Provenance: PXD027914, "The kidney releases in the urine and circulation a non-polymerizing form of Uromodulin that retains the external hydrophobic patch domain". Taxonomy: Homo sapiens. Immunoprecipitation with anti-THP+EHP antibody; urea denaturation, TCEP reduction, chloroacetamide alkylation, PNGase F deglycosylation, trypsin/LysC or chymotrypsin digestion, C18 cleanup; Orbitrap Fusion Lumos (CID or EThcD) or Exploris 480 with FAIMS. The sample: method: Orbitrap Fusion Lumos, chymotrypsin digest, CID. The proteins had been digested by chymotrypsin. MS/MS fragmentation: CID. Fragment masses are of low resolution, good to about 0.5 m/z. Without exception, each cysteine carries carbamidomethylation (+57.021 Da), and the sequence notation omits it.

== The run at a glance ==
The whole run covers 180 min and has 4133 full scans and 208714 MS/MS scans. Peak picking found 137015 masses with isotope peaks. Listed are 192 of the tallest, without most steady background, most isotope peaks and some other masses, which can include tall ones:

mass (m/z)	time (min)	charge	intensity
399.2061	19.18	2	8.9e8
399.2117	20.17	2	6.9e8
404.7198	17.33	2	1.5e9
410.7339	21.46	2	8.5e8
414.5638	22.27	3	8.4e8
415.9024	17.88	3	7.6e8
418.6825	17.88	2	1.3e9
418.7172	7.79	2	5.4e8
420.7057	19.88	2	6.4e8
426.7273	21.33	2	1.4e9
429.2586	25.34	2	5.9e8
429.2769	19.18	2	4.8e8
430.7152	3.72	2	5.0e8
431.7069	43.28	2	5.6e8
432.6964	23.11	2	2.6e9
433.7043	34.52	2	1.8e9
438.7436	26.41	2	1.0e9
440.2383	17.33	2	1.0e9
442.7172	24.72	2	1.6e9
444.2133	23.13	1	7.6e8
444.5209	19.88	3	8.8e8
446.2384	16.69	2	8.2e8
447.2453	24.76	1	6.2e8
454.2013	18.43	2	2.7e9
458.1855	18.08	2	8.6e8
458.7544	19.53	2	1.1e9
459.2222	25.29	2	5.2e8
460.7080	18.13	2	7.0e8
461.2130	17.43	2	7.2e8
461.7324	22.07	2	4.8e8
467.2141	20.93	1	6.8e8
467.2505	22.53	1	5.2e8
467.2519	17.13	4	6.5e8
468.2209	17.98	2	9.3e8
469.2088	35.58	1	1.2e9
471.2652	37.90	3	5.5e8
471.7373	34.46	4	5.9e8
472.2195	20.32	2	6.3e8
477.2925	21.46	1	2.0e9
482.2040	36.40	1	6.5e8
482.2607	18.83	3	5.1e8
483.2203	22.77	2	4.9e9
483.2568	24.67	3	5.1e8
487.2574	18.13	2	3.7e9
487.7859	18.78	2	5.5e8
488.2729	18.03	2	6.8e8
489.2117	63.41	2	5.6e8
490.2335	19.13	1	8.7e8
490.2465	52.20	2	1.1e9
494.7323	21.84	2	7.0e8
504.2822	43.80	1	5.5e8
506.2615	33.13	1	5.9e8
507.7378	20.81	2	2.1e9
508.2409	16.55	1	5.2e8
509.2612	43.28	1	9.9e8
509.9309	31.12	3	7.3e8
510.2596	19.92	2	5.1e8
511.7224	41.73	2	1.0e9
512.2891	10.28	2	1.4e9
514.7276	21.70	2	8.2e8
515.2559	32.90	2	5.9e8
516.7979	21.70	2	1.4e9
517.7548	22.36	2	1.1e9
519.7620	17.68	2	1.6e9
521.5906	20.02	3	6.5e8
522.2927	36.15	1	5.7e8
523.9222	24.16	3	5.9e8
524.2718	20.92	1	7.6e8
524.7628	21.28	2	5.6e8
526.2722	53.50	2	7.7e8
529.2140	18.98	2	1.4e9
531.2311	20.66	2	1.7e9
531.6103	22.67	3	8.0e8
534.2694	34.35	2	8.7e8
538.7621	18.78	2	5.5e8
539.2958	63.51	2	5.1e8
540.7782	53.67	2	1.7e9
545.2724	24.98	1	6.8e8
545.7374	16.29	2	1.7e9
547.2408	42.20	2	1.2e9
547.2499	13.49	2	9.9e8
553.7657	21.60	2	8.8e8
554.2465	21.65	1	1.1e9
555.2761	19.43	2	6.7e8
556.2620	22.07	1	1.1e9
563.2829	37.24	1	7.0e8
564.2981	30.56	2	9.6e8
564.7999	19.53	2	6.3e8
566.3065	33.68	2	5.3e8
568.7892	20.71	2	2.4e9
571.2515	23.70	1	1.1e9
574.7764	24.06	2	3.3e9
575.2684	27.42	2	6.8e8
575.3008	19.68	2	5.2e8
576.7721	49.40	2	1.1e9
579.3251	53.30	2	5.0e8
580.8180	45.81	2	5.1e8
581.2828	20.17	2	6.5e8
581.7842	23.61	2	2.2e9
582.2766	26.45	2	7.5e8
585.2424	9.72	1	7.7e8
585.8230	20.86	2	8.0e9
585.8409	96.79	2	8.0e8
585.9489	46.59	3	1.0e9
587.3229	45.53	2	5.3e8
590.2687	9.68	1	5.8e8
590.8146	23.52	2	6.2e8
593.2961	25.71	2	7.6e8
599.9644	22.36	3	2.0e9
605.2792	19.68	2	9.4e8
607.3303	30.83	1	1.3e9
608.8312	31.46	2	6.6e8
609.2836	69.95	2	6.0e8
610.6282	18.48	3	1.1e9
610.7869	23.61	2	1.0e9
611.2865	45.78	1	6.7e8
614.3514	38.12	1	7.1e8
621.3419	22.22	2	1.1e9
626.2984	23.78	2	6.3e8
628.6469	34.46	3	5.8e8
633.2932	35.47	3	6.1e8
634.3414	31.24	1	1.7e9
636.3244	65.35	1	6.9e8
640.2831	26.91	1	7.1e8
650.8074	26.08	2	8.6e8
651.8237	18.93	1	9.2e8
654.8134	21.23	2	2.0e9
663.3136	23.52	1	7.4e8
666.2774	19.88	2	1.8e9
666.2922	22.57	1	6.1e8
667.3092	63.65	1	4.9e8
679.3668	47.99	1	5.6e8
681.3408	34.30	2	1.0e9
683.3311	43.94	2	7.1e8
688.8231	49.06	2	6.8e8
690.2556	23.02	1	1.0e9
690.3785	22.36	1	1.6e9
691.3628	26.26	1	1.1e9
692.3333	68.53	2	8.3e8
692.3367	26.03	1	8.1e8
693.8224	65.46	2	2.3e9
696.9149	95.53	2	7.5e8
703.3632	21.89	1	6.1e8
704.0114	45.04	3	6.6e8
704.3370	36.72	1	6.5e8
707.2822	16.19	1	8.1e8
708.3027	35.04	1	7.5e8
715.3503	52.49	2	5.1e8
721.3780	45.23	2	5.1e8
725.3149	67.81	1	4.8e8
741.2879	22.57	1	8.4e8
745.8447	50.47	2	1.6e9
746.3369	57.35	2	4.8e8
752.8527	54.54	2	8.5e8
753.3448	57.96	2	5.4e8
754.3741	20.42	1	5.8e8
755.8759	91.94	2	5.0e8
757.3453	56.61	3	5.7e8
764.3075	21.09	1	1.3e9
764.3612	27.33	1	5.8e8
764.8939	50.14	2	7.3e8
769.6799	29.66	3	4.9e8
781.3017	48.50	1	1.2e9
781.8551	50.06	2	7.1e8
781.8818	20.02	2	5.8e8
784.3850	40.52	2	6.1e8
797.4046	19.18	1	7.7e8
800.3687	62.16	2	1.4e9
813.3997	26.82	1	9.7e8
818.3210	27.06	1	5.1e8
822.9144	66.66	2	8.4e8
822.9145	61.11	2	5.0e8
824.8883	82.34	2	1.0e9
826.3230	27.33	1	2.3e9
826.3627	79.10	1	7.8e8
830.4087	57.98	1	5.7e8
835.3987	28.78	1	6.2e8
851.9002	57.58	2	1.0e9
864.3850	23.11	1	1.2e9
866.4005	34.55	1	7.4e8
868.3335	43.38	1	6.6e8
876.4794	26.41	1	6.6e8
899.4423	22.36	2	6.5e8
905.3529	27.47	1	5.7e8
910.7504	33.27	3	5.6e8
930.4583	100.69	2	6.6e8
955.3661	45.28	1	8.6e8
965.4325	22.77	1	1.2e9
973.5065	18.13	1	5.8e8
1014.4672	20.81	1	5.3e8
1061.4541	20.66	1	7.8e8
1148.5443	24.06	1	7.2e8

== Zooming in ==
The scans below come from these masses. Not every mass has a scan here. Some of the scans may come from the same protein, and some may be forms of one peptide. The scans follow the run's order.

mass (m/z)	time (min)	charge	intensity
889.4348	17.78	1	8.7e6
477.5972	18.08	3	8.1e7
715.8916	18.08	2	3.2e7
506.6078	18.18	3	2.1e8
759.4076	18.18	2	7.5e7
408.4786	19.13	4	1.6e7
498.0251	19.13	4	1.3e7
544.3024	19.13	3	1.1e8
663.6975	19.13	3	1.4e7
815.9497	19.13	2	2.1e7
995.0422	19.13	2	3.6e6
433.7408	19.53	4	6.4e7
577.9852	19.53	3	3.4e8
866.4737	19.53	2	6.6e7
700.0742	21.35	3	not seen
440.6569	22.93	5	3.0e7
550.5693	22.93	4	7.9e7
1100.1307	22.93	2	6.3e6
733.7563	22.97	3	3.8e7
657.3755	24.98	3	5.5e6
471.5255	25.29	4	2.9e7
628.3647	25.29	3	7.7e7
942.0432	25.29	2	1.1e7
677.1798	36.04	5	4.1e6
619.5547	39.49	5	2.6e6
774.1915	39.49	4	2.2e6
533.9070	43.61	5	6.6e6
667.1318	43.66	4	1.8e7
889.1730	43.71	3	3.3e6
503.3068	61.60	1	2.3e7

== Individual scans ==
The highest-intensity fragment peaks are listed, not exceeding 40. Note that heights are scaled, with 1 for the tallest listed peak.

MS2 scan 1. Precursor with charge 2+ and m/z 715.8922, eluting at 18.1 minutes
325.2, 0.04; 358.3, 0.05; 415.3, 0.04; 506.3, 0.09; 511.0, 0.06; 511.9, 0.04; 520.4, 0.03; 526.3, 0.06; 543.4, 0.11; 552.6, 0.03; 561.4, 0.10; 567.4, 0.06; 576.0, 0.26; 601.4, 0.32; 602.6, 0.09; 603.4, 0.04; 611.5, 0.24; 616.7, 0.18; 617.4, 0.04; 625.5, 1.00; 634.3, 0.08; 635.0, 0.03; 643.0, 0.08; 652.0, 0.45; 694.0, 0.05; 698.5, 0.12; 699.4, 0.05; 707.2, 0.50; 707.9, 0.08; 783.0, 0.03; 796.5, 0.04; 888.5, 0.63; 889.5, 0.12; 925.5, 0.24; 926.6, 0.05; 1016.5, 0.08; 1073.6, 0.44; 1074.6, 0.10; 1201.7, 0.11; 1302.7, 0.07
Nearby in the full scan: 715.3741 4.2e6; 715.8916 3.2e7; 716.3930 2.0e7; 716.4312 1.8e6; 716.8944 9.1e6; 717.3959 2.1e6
Top hit: KTKGQPREPQVY
Confidence in the match: 0.99
Peak identities: 358.3 b3 | 415.3 b4 | 506.3 y4 | 526.3 b5-NH3 | 543.4 b5 | 576.0 b10++ | 601.4 y10++ | 617.4 y5-H2O | 625.5 b11++ | 643.0 y11-H2O++ | 652.0 y11++ | 707.2 prec-H2O++ | 796.5 b7 | 888.5 y7 | 889.5 y7 isotope | 925.5 b8 | 926.6 b8 isotope | 1016.5 y8 | 1073.6 y9 | 1074.6 y9 isotope | 1201.7 y10 | 1302.7 y11

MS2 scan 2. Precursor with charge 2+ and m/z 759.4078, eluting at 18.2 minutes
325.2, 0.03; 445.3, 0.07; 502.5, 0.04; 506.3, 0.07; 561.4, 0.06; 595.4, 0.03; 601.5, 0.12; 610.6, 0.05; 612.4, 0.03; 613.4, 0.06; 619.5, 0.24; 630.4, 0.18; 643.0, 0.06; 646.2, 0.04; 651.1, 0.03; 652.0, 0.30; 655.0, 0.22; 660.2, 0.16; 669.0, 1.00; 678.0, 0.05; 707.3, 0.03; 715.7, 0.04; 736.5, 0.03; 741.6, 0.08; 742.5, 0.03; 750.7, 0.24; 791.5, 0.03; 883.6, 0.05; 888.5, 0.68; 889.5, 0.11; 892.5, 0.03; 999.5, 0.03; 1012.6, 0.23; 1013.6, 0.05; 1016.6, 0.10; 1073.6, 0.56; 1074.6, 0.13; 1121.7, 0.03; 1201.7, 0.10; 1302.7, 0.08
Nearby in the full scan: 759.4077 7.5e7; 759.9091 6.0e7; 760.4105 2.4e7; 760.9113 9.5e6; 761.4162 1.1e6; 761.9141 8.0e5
Relative to scan 1, this peptide measures about 87.03 Da heavier. Recurring here: that scan's y4, y7, y8, y9, y10, y10++, y11 and y11++. Moved by the same mass: that scan's b3 to 445.3 (b4 here), b4 to 502.5 (b5 here), b5 to 630.4 (b6 here), b7 to 883.6 (b8 here), b8 to 1012.6 (b9 here).
Top hit: SKTKGQPREPQVY
Confidence in the match: 0.99
Peak identities: 445.3 b4 | 502.5 b5 | 506.3 y4 | 601.5 y10++ | 612.4 b6-H2O | 613.4 b6-NH3 | 619.5 b11++ | 630.4 b6 | 643.0 y11-H2O++ | 652.0 y11++ | 669.0 b12++ | 750.7 prec-H2O++ | 791.5 y6 | 883.6 b8 | 888.5 y7 | 889.5 y7 isotope | 999.5 y8-NH3 | 1012.6 b9 | 1013.6 b9 isotope | 1016.6 y8 | 1073.6 y9 | 1074.6 y9 isotope | 1201.7 y10 | 1302.7 y11

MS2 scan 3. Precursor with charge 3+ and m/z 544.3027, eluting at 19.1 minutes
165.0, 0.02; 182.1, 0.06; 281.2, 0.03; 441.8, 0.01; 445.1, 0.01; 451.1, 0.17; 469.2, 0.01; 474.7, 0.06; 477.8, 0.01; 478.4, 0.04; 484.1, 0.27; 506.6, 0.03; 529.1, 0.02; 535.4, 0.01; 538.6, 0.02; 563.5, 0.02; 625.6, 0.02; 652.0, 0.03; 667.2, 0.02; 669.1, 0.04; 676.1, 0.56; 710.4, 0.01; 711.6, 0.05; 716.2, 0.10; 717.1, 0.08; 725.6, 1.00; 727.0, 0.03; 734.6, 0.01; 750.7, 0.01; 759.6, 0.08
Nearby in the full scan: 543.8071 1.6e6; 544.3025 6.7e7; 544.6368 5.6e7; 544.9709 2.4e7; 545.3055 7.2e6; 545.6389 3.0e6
Relative to scan 2, this peptide measures about 113.09 Da heavier. Shared peaks include scan 2's y11++. Shifted by that mass, divided by the ion's charge: scan 2's b11++ to 676.1 (b12++ here), b12++ to 725.6 (b13++ here).
Top hit: ISKTKGQPREPQVY
Confidence in the match: 0.99
Peak identities: 182.1 y1 | 281.2 y2 | 451.1 b12+++ | 484.1 b13+++ | 538.6 prec-H2O+++ | 652.0 y11++ | 676.1 b12++ | 716.2 y12++ | 725.6 b13++ | 759.6 y13++

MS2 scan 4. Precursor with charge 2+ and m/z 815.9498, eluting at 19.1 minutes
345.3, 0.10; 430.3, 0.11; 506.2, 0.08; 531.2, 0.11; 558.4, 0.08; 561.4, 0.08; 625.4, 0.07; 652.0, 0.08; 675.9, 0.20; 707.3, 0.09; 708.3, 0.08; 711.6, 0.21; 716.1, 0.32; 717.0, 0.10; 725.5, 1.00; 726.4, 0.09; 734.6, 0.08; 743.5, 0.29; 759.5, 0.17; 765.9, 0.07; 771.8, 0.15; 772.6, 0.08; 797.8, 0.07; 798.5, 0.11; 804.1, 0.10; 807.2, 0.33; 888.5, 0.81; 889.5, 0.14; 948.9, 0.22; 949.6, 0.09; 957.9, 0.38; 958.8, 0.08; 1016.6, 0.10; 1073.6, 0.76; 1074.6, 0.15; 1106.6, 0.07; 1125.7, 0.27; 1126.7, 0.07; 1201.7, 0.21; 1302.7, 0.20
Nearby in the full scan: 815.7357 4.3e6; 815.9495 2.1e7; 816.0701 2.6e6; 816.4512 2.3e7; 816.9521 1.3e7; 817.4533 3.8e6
Same neutral mass as scan 3, at another charge and at about the same time. Recurring here: that scan's b12++, y11++, y12++ and y13++.
Top hit: ISKTKGQPREPQVY
Confidence in the match: 0.99
Peak identities: 430.3 b4 | 506.2 y4 | 558.4 b5 | 652.0 y11++ | 675.9 b12++ | 716.1 y12++ | 725.5 b13++ or b7-H2O | 743.5 b7 | 759.5 y13++ | 807.2 prec-H2O++ | 888.5 y7 | 889.5 y7 isotope | 1016.6 y8 | 1073.6 y9 | 1074.6 y9 isotope | 1125.7 b10 | 1126.7 b10 isotope | 1201.7 y10 | 1302.7 y11

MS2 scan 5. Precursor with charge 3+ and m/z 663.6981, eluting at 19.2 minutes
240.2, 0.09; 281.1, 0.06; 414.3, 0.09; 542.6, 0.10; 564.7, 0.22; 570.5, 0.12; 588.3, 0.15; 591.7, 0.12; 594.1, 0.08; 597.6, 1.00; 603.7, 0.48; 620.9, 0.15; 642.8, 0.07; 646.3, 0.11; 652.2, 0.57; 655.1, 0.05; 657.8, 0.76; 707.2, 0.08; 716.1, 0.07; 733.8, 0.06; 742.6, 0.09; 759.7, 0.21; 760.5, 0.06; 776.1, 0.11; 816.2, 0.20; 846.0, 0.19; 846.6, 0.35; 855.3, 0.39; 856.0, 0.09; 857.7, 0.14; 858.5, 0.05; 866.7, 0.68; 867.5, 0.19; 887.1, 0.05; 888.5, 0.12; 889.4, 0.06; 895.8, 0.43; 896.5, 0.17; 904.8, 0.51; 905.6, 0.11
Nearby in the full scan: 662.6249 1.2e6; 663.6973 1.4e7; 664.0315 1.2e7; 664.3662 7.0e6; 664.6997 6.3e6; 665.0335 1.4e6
Against scan 3, this peptide measures about 358.19 Da heavier. The two peak together, so the shorter may have broken off the longer in the ion source. The peaks in common include scan 3's y2, y11++, y12++ and y13++. Shifted by that mass, divided by the ion's charge: that scan's b12++ to 855.3 (b15++ here), b12+++ to 570.5 (b15+++ here), b13++ to 904.8 (b16++ here), b13+++ to 603.7 (b16+++ here).
Top hit: EKTISKTKGQPREPQVY
Confidence in the match: 0.99
Peak identities: 240.2 b2-H2O | 281.1 y2 | 570.5 b15+++ | 603.7 b16+++ | 620.9 y16+++ | 642.8 y11-H2O++ | 652.2 y11++ | 657.8 prec-H2O+++ | 716.1 y12++ | 742.6 b13++ | 759.7 y13++ | 816.2 y14++ | 846.0 b15-H2O++ | 855.3 b15++ | 866.7 y15++ | 888.5 y7 | 889.4 y7 isotope | 895.8 b16-H2O++ | 904.8 b16++

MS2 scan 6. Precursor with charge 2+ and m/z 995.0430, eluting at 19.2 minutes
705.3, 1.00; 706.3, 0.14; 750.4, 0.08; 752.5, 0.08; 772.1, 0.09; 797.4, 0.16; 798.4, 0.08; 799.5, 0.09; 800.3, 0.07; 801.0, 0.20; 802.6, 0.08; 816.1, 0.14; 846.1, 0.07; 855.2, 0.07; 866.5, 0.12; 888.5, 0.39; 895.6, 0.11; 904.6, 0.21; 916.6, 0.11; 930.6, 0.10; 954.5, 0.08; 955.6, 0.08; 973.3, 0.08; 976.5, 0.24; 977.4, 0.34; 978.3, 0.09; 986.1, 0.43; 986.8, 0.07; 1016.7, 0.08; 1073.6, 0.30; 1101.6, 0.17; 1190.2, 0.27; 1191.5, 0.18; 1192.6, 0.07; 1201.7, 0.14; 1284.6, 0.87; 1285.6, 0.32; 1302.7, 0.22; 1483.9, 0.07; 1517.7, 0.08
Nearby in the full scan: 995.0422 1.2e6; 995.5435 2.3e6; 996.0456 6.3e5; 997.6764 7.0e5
The same neutral mass as scan 5, in a different charge state and at about the same time. Shared peaks include that scan's b15++, b16++, y7, y14++ and y15++.
Top hit: EKTISKTKGQPREPQVY
Confidence in the match: 0.99
Peak identities: 750.4 y13-H2O++ | 816.1 y14++ | 855.2 b15++ | 866.5 y15++ | 888.5 y7 | 904.6 b16++ | 916.6 b8 | 930.6 y16++ | 955.6 b9-H2O | 986.1 prec-H2O++ | 1016.7 y8 | 1073.6 y9 | 1101.6 b10 | 1201.7 y10 | 1302.7 y11 | 1483.9 b13 | 1517.7 y13

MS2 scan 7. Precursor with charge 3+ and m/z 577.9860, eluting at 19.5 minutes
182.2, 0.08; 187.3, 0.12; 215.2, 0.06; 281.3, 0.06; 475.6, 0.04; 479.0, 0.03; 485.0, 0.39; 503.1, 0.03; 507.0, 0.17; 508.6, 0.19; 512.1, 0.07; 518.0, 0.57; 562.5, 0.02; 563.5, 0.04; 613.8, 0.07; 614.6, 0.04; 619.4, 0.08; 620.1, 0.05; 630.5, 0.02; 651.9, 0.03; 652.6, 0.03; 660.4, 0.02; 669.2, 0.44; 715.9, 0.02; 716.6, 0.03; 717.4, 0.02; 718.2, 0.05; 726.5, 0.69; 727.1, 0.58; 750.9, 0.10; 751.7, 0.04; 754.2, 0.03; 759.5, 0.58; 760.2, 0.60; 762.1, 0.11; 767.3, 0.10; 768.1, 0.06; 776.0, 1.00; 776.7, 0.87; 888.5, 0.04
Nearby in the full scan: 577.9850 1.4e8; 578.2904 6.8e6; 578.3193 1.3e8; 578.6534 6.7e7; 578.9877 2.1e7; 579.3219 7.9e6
Relative to scan 3, the neutral mass is about 101.05 Da heavier. The peaks in common include that scan's y1, y2, y11++, y12++ and y13++. Shifted by that mass, divided by the ion's charge: scan 3's b12++ to 726.5 (b13++ here), b12+++ to 485.0 (b13+++ here), b13++ to 776.0 (b14++ here), b13+++ to 518.0 (b14+++ here).
Top hit: TISKTKGQPREPQVY
Confidence in the match: 0.99
Peak identities: 182.2 y1 | 187.3 a2 | 215.2 b2 | 281.3 y2 | 485.0 b13+++ | 507.0 y13+++ | 508.6 y8++ | 518.0 b14+++ | 651.9 y11++ | 715.9 y12++ | 716.6 b7 | 726.5 b13++ | 750.9 y13-H2O++ or y13-NH3++ | 759.5 y13++ | 767.3 b14-H2O++ | 776.0 b14++ | 888.5 y7

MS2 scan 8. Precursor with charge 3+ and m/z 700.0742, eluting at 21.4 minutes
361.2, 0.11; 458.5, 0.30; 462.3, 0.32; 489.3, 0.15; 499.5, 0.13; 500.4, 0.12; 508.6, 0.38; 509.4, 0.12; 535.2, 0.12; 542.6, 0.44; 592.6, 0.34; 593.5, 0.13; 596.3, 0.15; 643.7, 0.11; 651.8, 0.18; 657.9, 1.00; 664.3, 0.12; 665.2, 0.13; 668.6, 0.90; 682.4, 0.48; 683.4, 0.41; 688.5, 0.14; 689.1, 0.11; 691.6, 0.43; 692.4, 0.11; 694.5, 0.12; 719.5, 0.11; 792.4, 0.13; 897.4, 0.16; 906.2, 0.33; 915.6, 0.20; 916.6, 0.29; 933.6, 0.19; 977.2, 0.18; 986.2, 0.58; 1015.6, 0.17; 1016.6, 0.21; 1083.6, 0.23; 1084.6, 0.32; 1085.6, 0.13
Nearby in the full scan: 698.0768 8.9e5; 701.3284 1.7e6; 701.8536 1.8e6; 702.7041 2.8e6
Top hit: KCKVSNKGLPAPIEKTISK
Confidence in the match: 0.90
Peak identities: 458.5 y8++ | 499.5 b9-H2O++ or y14+++ | 508.6 b9++ or b14+++ | 542.6 y10++ | 592.6 b11++ | 688.5 b13-H2O++ or y6-NH3 | 691.6 y13++ | 792.4 y15++ | 915.6 y8 | 1015.6 b9 | 1083.6 y10

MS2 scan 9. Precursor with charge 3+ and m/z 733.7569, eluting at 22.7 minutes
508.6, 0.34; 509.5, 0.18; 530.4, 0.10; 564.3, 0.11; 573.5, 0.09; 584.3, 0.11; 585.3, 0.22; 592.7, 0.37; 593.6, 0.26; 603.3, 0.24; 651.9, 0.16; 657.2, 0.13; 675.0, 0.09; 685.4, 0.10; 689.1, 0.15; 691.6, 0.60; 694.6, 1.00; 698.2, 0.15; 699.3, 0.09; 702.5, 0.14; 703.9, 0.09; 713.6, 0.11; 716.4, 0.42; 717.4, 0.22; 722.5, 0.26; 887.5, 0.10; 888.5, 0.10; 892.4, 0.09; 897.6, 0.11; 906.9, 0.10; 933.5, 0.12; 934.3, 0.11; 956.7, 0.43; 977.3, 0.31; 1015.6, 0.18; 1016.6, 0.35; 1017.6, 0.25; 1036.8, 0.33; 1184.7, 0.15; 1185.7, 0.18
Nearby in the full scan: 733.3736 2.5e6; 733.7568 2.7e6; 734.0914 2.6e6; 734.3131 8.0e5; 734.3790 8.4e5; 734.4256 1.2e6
Against scan 8, this peptide measures about 101.05 Da heavier. Shared peaks include scan 8's b9. Moved by the same mass: scan 8's y8 to 1016.6 (y9 here), y10 to 1184.7 (y11 here).
Top hit: KCKVSNKGLPAPIEKTISKT
Confidence in the match: 0.90
Peak identities: 592.7 b11++ or y11++ | 603.3 b5 | 1015.6 b9 | 1016.6 y9 | 1017.6 y9 isotope | 1184.7 y11

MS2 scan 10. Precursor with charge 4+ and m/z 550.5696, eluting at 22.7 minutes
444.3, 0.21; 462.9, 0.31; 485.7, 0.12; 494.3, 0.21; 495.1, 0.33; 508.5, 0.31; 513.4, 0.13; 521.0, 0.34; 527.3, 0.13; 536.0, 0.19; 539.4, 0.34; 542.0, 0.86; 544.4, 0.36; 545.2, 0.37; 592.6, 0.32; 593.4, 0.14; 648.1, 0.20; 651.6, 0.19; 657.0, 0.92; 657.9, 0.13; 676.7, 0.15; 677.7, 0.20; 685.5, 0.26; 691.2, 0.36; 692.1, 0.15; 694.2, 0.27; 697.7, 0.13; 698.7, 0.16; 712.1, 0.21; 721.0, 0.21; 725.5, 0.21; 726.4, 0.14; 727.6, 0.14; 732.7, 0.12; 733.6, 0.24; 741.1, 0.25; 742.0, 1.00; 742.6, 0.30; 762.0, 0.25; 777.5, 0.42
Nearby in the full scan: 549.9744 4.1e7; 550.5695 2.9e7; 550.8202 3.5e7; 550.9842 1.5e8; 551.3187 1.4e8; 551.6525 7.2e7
Top hit: unidentified

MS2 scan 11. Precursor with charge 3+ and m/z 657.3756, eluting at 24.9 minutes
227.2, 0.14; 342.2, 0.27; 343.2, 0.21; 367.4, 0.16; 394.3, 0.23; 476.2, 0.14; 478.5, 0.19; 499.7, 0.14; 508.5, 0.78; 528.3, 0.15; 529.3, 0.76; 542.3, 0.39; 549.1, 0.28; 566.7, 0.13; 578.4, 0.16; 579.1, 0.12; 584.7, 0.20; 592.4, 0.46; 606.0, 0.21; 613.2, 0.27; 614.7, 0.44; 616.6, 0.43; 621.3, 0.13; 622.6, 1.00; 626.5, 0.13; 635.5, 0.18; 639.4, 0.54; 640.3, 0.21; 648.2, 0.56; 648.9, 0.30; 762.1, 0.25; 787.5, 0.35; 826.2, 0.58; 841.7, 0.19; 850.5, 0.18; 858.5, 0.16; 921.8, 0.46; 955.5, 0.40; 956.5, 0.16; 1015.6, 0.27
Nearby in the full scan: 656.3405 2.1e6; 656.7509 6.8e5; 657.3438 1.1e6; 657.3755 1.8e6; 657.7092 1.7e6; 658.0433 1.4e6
Relative to scan 8, this peptide measures about 128.10 Da lighter. The peaks in common include that scan's b9 and b11++. Moved by the same mass, divided by the ion's charge: scan 8's y8 to 787.5 (y7 here), y8++ to 394.3 (y7++ here), y10 to 955.5 (y9 here), y10++ to 478.5 (y9++ here).
Top hit: KCKVSNKGLPAPIEKTIS
Confidence in the match: 0.90
Peak identities: 394.3 y7++ | 478.5 y9++ | 508.5 b9++ | 592.4 b11++ | 614.7 y17+++ | 622.6 b17+++ | 762.1 b14++ | 787.5 y7 | 826.2 b15++ | 841.7 y16++ | 858.5 y8 | 921.8 y17++ | 955.5 y9 | 956.5 y9 isotope | 1015.6 b9

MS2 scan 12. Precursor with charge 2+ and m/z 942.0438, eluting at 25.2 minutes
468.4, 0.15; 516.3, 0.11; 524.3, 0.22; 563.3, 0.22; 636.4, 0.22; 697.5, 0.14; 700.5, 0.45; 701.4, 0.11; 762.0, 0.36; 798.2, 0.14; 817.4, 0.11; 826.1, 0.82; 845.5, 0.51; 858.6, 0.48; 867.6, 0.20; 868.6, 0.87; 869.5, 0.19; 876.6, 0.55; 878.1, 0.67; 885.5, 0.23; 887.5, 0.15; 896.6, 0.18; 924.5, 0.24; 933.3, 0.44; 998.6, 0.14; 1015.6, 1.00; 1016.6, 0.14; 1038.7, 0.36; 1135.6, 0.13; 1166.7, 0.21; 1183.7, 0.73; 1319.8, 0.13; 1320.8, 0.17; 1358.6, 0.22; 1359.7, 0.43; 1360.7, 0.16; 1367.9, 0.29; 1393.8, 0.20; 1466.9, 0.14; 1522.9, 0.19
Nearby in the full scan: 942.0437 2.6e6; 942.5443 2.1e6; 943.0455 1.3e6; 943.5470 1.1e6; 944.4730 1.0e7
Relative to scan 11, this peptide measures about 87.03 Da lighter. The peaks in common include that scan's b9, b14++ and b15++. Moved by the same mass, divided by the ion's charge: that scan's y7 to 700.5 (y6 here), y9 to 868.6 (y8 here), y16++ to 798.2 (y15++ here), y17++ to 878.1 (y16++ here).
Top hit: KCKVSNKGLPAPIEKTI
Confidence in the match: 0.99
Peak identities: 516.3 b4 | 697.5 b13++ | 700.5 y6 | 701.4 y6 isotope | 762.0 b14++ | 798.2 y15++ | 826.1 b15++ | 845.5 b7 | 868.6 y8 | 869.5 y8 isotope | 876.6 b16++ | 878.1 y16++ | 885.5 b8-NH3 | 933.3 prec-H2O++ | 998.6 b9-NH3 | 1015.6 b9 | 1016.6 b9 isotope | 1038.7 y10 | 1166.7 y11 or b11-NH3 | 1183.7 b11 | 1367.9 y13 | 1393.8 b13 | 1466.9 y14 | 1522.9 b14

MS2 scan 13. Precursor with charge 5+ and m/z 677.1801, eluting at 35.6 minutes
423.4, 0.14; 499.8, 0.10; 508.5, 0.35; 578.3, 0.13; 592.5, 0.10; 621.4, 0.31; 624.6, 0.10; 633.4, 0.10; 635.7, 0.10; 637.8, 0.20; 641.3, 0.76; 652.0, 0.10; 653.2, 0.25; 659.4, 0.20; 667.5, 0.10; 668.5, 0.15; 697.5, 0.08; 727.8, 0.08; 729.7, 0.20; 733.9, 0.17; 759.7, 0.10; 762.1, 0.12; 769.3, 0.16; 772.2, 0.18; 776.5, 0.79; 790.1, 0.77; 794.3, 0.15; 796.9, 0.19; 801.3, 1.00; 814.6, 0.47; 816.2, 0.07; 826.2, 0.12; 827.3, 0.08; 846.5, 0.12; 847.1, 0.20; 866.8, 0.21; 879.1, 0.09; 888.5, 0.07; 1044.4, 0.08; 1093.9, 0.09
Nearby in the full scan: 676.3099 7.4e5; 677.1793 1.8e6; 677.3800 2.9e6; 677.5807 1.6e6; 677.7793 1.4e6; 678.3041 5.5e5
Against scan 5, this peptide measures about 1392.79 Da heavier. Shared peaks include scan 5's y7, y11++, y13++, y14++ and y15++.
Top hit: KCKVSNKGLPAPIEKTISKTKGQPREPQVY
Confidence in the match: 0.90
Peak identities: 423.4 b7++ | 508.5 b9++ | 578.3 y15+++ | 592.5 b11++ | 641.3 b12++ | 652.0 y11++ | 697.5 b13++ | 733.9 y19+++ | 759.7 y13++ | 762.1 b14++ | 790.1 y21+++ | 816.2 y14++ | 826.2 b15++ | 866.8 y15++ | 888.5 y7

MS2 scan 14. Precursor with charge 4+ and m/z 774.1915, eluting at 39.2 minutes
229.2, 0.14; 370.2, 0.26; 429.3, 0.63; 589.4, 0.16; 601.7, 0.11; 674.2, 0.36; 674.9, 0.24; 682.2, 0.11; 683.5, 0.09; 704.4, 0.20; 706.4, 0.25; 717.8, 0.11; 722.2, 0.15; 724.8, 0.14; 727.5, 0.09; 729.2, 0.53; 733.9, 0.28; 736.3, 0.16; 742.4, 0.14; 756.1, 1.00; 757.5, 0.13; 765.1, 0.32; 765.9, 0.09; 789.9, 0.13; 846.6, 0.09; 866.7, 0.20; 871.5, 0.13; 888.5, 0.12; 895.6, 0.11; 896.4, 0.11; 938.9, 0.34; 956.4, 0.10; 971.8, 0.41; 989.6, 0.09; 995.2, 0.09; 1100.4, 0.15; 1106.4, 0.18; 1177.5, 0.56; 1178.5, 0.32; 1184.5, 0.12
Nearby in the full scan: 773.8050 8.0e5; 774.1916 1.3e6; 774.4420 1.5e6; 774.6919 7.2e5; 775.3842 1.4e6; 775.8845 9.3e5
Compared with scan 13, the neutral mass is about 288.13 Da lighter. Recurring here: scan 13's y7, y15++, y19+++ and y21+++. Shifted by that mass, divided by the ion's charge: scan 13's b15++ to 682.2 (b13++ here).
Top hit: KVSNKGLPAPIEKTISKTKGQPREPQVY
Confidence in the match: 0.99
Peak identities: 429.3 b4 | 682.2 b13++ | 727.5 b7 | 733.9 y19+++ | 736.3 b21+++ | 757.5 y20+++ | 789.9 y21+++ | 846.6 y23+++ | 866.7 y15++ | 888.5 y7 | 895.6 b9 | 938.9 b26+++ | 956.4 y26+++ | 971.8 b27+++ | 995.2 y17++ | 1100.4 y19++ | 1184.5 y21++ or y10-NH3

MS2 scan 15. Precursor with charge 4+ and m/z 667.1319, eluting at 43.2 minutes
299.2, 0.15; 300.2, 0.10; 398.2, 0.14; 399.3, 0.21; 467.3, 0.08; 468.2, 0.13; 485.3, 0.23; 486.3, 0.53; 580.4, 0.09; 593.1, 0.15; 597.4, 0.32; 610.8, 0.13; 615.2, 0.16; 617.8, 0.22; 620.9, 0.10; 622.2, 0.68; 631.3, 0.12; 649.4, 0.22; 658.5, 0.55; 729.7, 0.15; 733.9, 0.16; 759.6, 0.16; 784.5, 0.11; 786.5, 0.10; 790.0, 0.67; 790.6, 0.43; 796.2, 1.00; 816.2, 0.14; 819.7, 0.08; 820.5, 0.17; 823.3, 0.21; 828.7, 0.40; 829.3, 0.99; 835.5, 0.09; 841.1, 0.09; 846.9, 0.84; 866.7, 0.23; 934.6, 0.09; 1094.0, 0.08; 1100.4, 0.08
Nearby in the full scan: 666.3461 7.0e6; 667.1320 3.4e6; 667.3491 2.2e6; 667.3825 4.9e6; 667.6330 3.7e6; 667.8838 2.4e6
Against scan 14, this peptide measures about 428.24 Da lighter. Shared peaks include that scan's y15++, y19++, y19+++, y21+++ and y23+++. Shifted by that mass: that scan's b7 to 299.2 (b3 here), b9 to 467.3 (b5 here).
Top hit: KGLPAPIEKTISKTKGQPREPQVY
Confidence in the match: 0.90
Peak identities: 299.2 b3 | 467.3 b5 | 620.9 y16+++ | 649.4 a7 | 733.9 y19+++ | 759.6 y13++ | 790.0 y21+++ | 816.2 y14++ | 846.9 y23+++ | 866.7 y15++ | 934.6 b9 | 1100.4 y19++

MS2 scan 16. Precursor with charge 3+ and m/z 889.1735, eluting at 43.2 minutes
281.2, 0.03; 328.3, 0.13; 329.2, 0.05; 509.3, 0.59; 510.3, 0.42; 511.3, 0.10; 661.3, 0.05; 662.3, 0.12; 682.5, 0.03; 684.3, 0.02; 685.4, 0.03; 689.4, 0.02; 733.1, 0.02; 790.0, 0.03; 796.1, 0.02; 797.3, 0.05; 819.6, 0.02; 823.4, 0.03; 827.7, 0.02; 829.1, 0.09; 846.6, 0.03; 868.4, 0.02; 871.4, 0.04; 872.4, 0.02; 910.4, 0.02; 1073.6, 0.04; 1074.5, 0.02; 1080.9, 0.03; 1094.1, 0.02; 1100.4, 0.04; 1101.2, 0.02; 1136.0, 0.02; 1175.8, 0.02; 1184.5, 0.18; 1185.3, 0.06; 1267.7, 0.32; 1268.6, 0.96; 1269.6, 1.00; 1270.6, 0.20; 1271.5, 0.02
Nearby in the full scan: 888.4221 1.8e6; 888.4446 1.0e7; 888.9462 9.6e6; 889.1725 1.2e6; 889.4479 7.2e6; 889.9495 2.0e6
Against scan 14, this peptide measures about 428.24 Da lighter. Shared peaks include that scan's y19++ and y23+++. Shifted by that mass, divided by the ion's charge: that scan's b26+++ to 796.1 (b22+++ here), b27+++ to 829.1 (b23+++ here).
Top hit: KGLPAPIEKTISKTKGQPREPQVY
Confidence in the match: 0.90
Peak identities: 682.5 b13++ | 796.1 b22+++ | 797.3 b15++ | 827.7 y22+++ | 829.1 b23+++ | 846.6 y23+++ | 871.4 y7-NH3 | 872.4 y7-NH3 isotope | 1073.6 y9 | 1074.5 y9 isotope | 1080.9 b20++ | 1100.4 y19++ | 1184.5 y21++ or b22-H2O++ | 1269.6 y23++

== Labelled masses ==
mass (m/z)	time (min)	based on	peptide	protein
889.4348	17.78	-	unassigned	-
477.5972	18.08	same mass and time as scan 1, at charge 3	KTKGQPREPQVY	IGHG2 (or a close relative)
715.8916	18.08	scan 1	KTKGQPREPQVY	IGHG2 (or a close relative)
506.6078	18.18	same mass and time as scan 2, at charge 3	SKTKGQPREPQVY	IGHG2 (or a close relative)
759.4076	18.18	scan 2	SKTKGQPREPQVY	IGHG2 (or a close relative)
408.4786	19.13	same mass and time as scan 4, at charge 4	ISKTKGQPREPQVY	IGHG2 (or a close relative)
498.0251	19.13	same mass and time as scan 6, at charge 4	EKTISKTKGQPREPQVY	IGHG2 (or a close relative)
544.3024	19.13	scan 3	ISKTKGQPREPQVY	IGHG2 (or a close relative)
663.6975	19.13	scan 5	EKTISKTKGQPREPQVY	IGHG2 (or a close relative)
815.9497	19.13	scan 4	ISKTKGQPREPQVY	IGHG2 (or a close relative)
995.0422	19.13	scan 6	EKTISKTKGQPREPQVY	IGHG2 (or a close relative)
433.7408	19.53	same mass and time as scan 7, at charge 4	TISKTKGQPREPQVY	IGHG2 (or a close relative)
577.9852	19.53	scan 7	TISKTKGQPREPQVY	IGHG2 (or a close relative)
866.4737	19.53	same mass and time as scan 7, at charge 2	TISKTKGQPREPQVY	IGHG2 (or a close relative)
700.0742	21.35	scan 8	KCKVSNKGLPAPIEKTISK	IGHG2
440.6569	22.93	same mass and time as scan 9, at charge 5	KCKVSNKGLPAPIEKTISKT	IGHG2
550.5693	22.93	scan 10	unassigned	-
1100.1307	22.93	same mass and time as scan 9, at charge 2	KCKVSNKGLPAPIEKTISKT	IGHG2
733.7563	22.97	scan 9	KCKVSNKGLPAPIEKTISKT	IGHG2
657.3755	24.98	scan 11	KCKVSNKGLPAPIEKTIS	IGHG2
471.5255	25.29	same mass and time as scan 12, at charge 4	KCKVSNKGLPAPIEKTI	IGHG2
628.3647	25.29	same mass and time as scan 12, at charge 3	KCKVSNKGLPAPIEKTI	IGHG2
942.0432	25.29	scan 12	KCKVSNKGLPAPIEKTI	IGHG2
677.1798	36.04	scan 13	KCKVSNKGLPAPIEKTISKTKGQPREPQVY	IGHG2
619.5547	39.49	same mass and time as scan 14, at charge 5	KVSNKGLPAPIEKTISKTKGQPREPQVY	IGHG2
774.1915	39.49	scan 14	KVSNKGLPAPIEKTISKTKGQPREPQVY	IGHG2
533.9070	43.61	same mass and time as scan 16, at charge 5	KGLPAPIEKTISKTKGQPREPQVY	IGHG2
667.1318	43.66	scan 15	KGLPAPIEKTISKTKGQPREPQVY	IGHG2
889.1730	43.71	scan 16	KGLPAPIEKTISKTKGQPREPQVY	IGHG2
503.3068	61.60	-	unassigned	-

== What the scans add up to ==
- Scans 1, 2, 3, 4, 5, 6, 7, 8, 9, 11, 12, 13, 14, 15 and 16: 12 peptides of Immunoglobulin heavy constant gamma 2 (IGHG2, P01859). These scans cover residues 199-228 of its 395 residues. 5 of the peptides could also come from a close relative.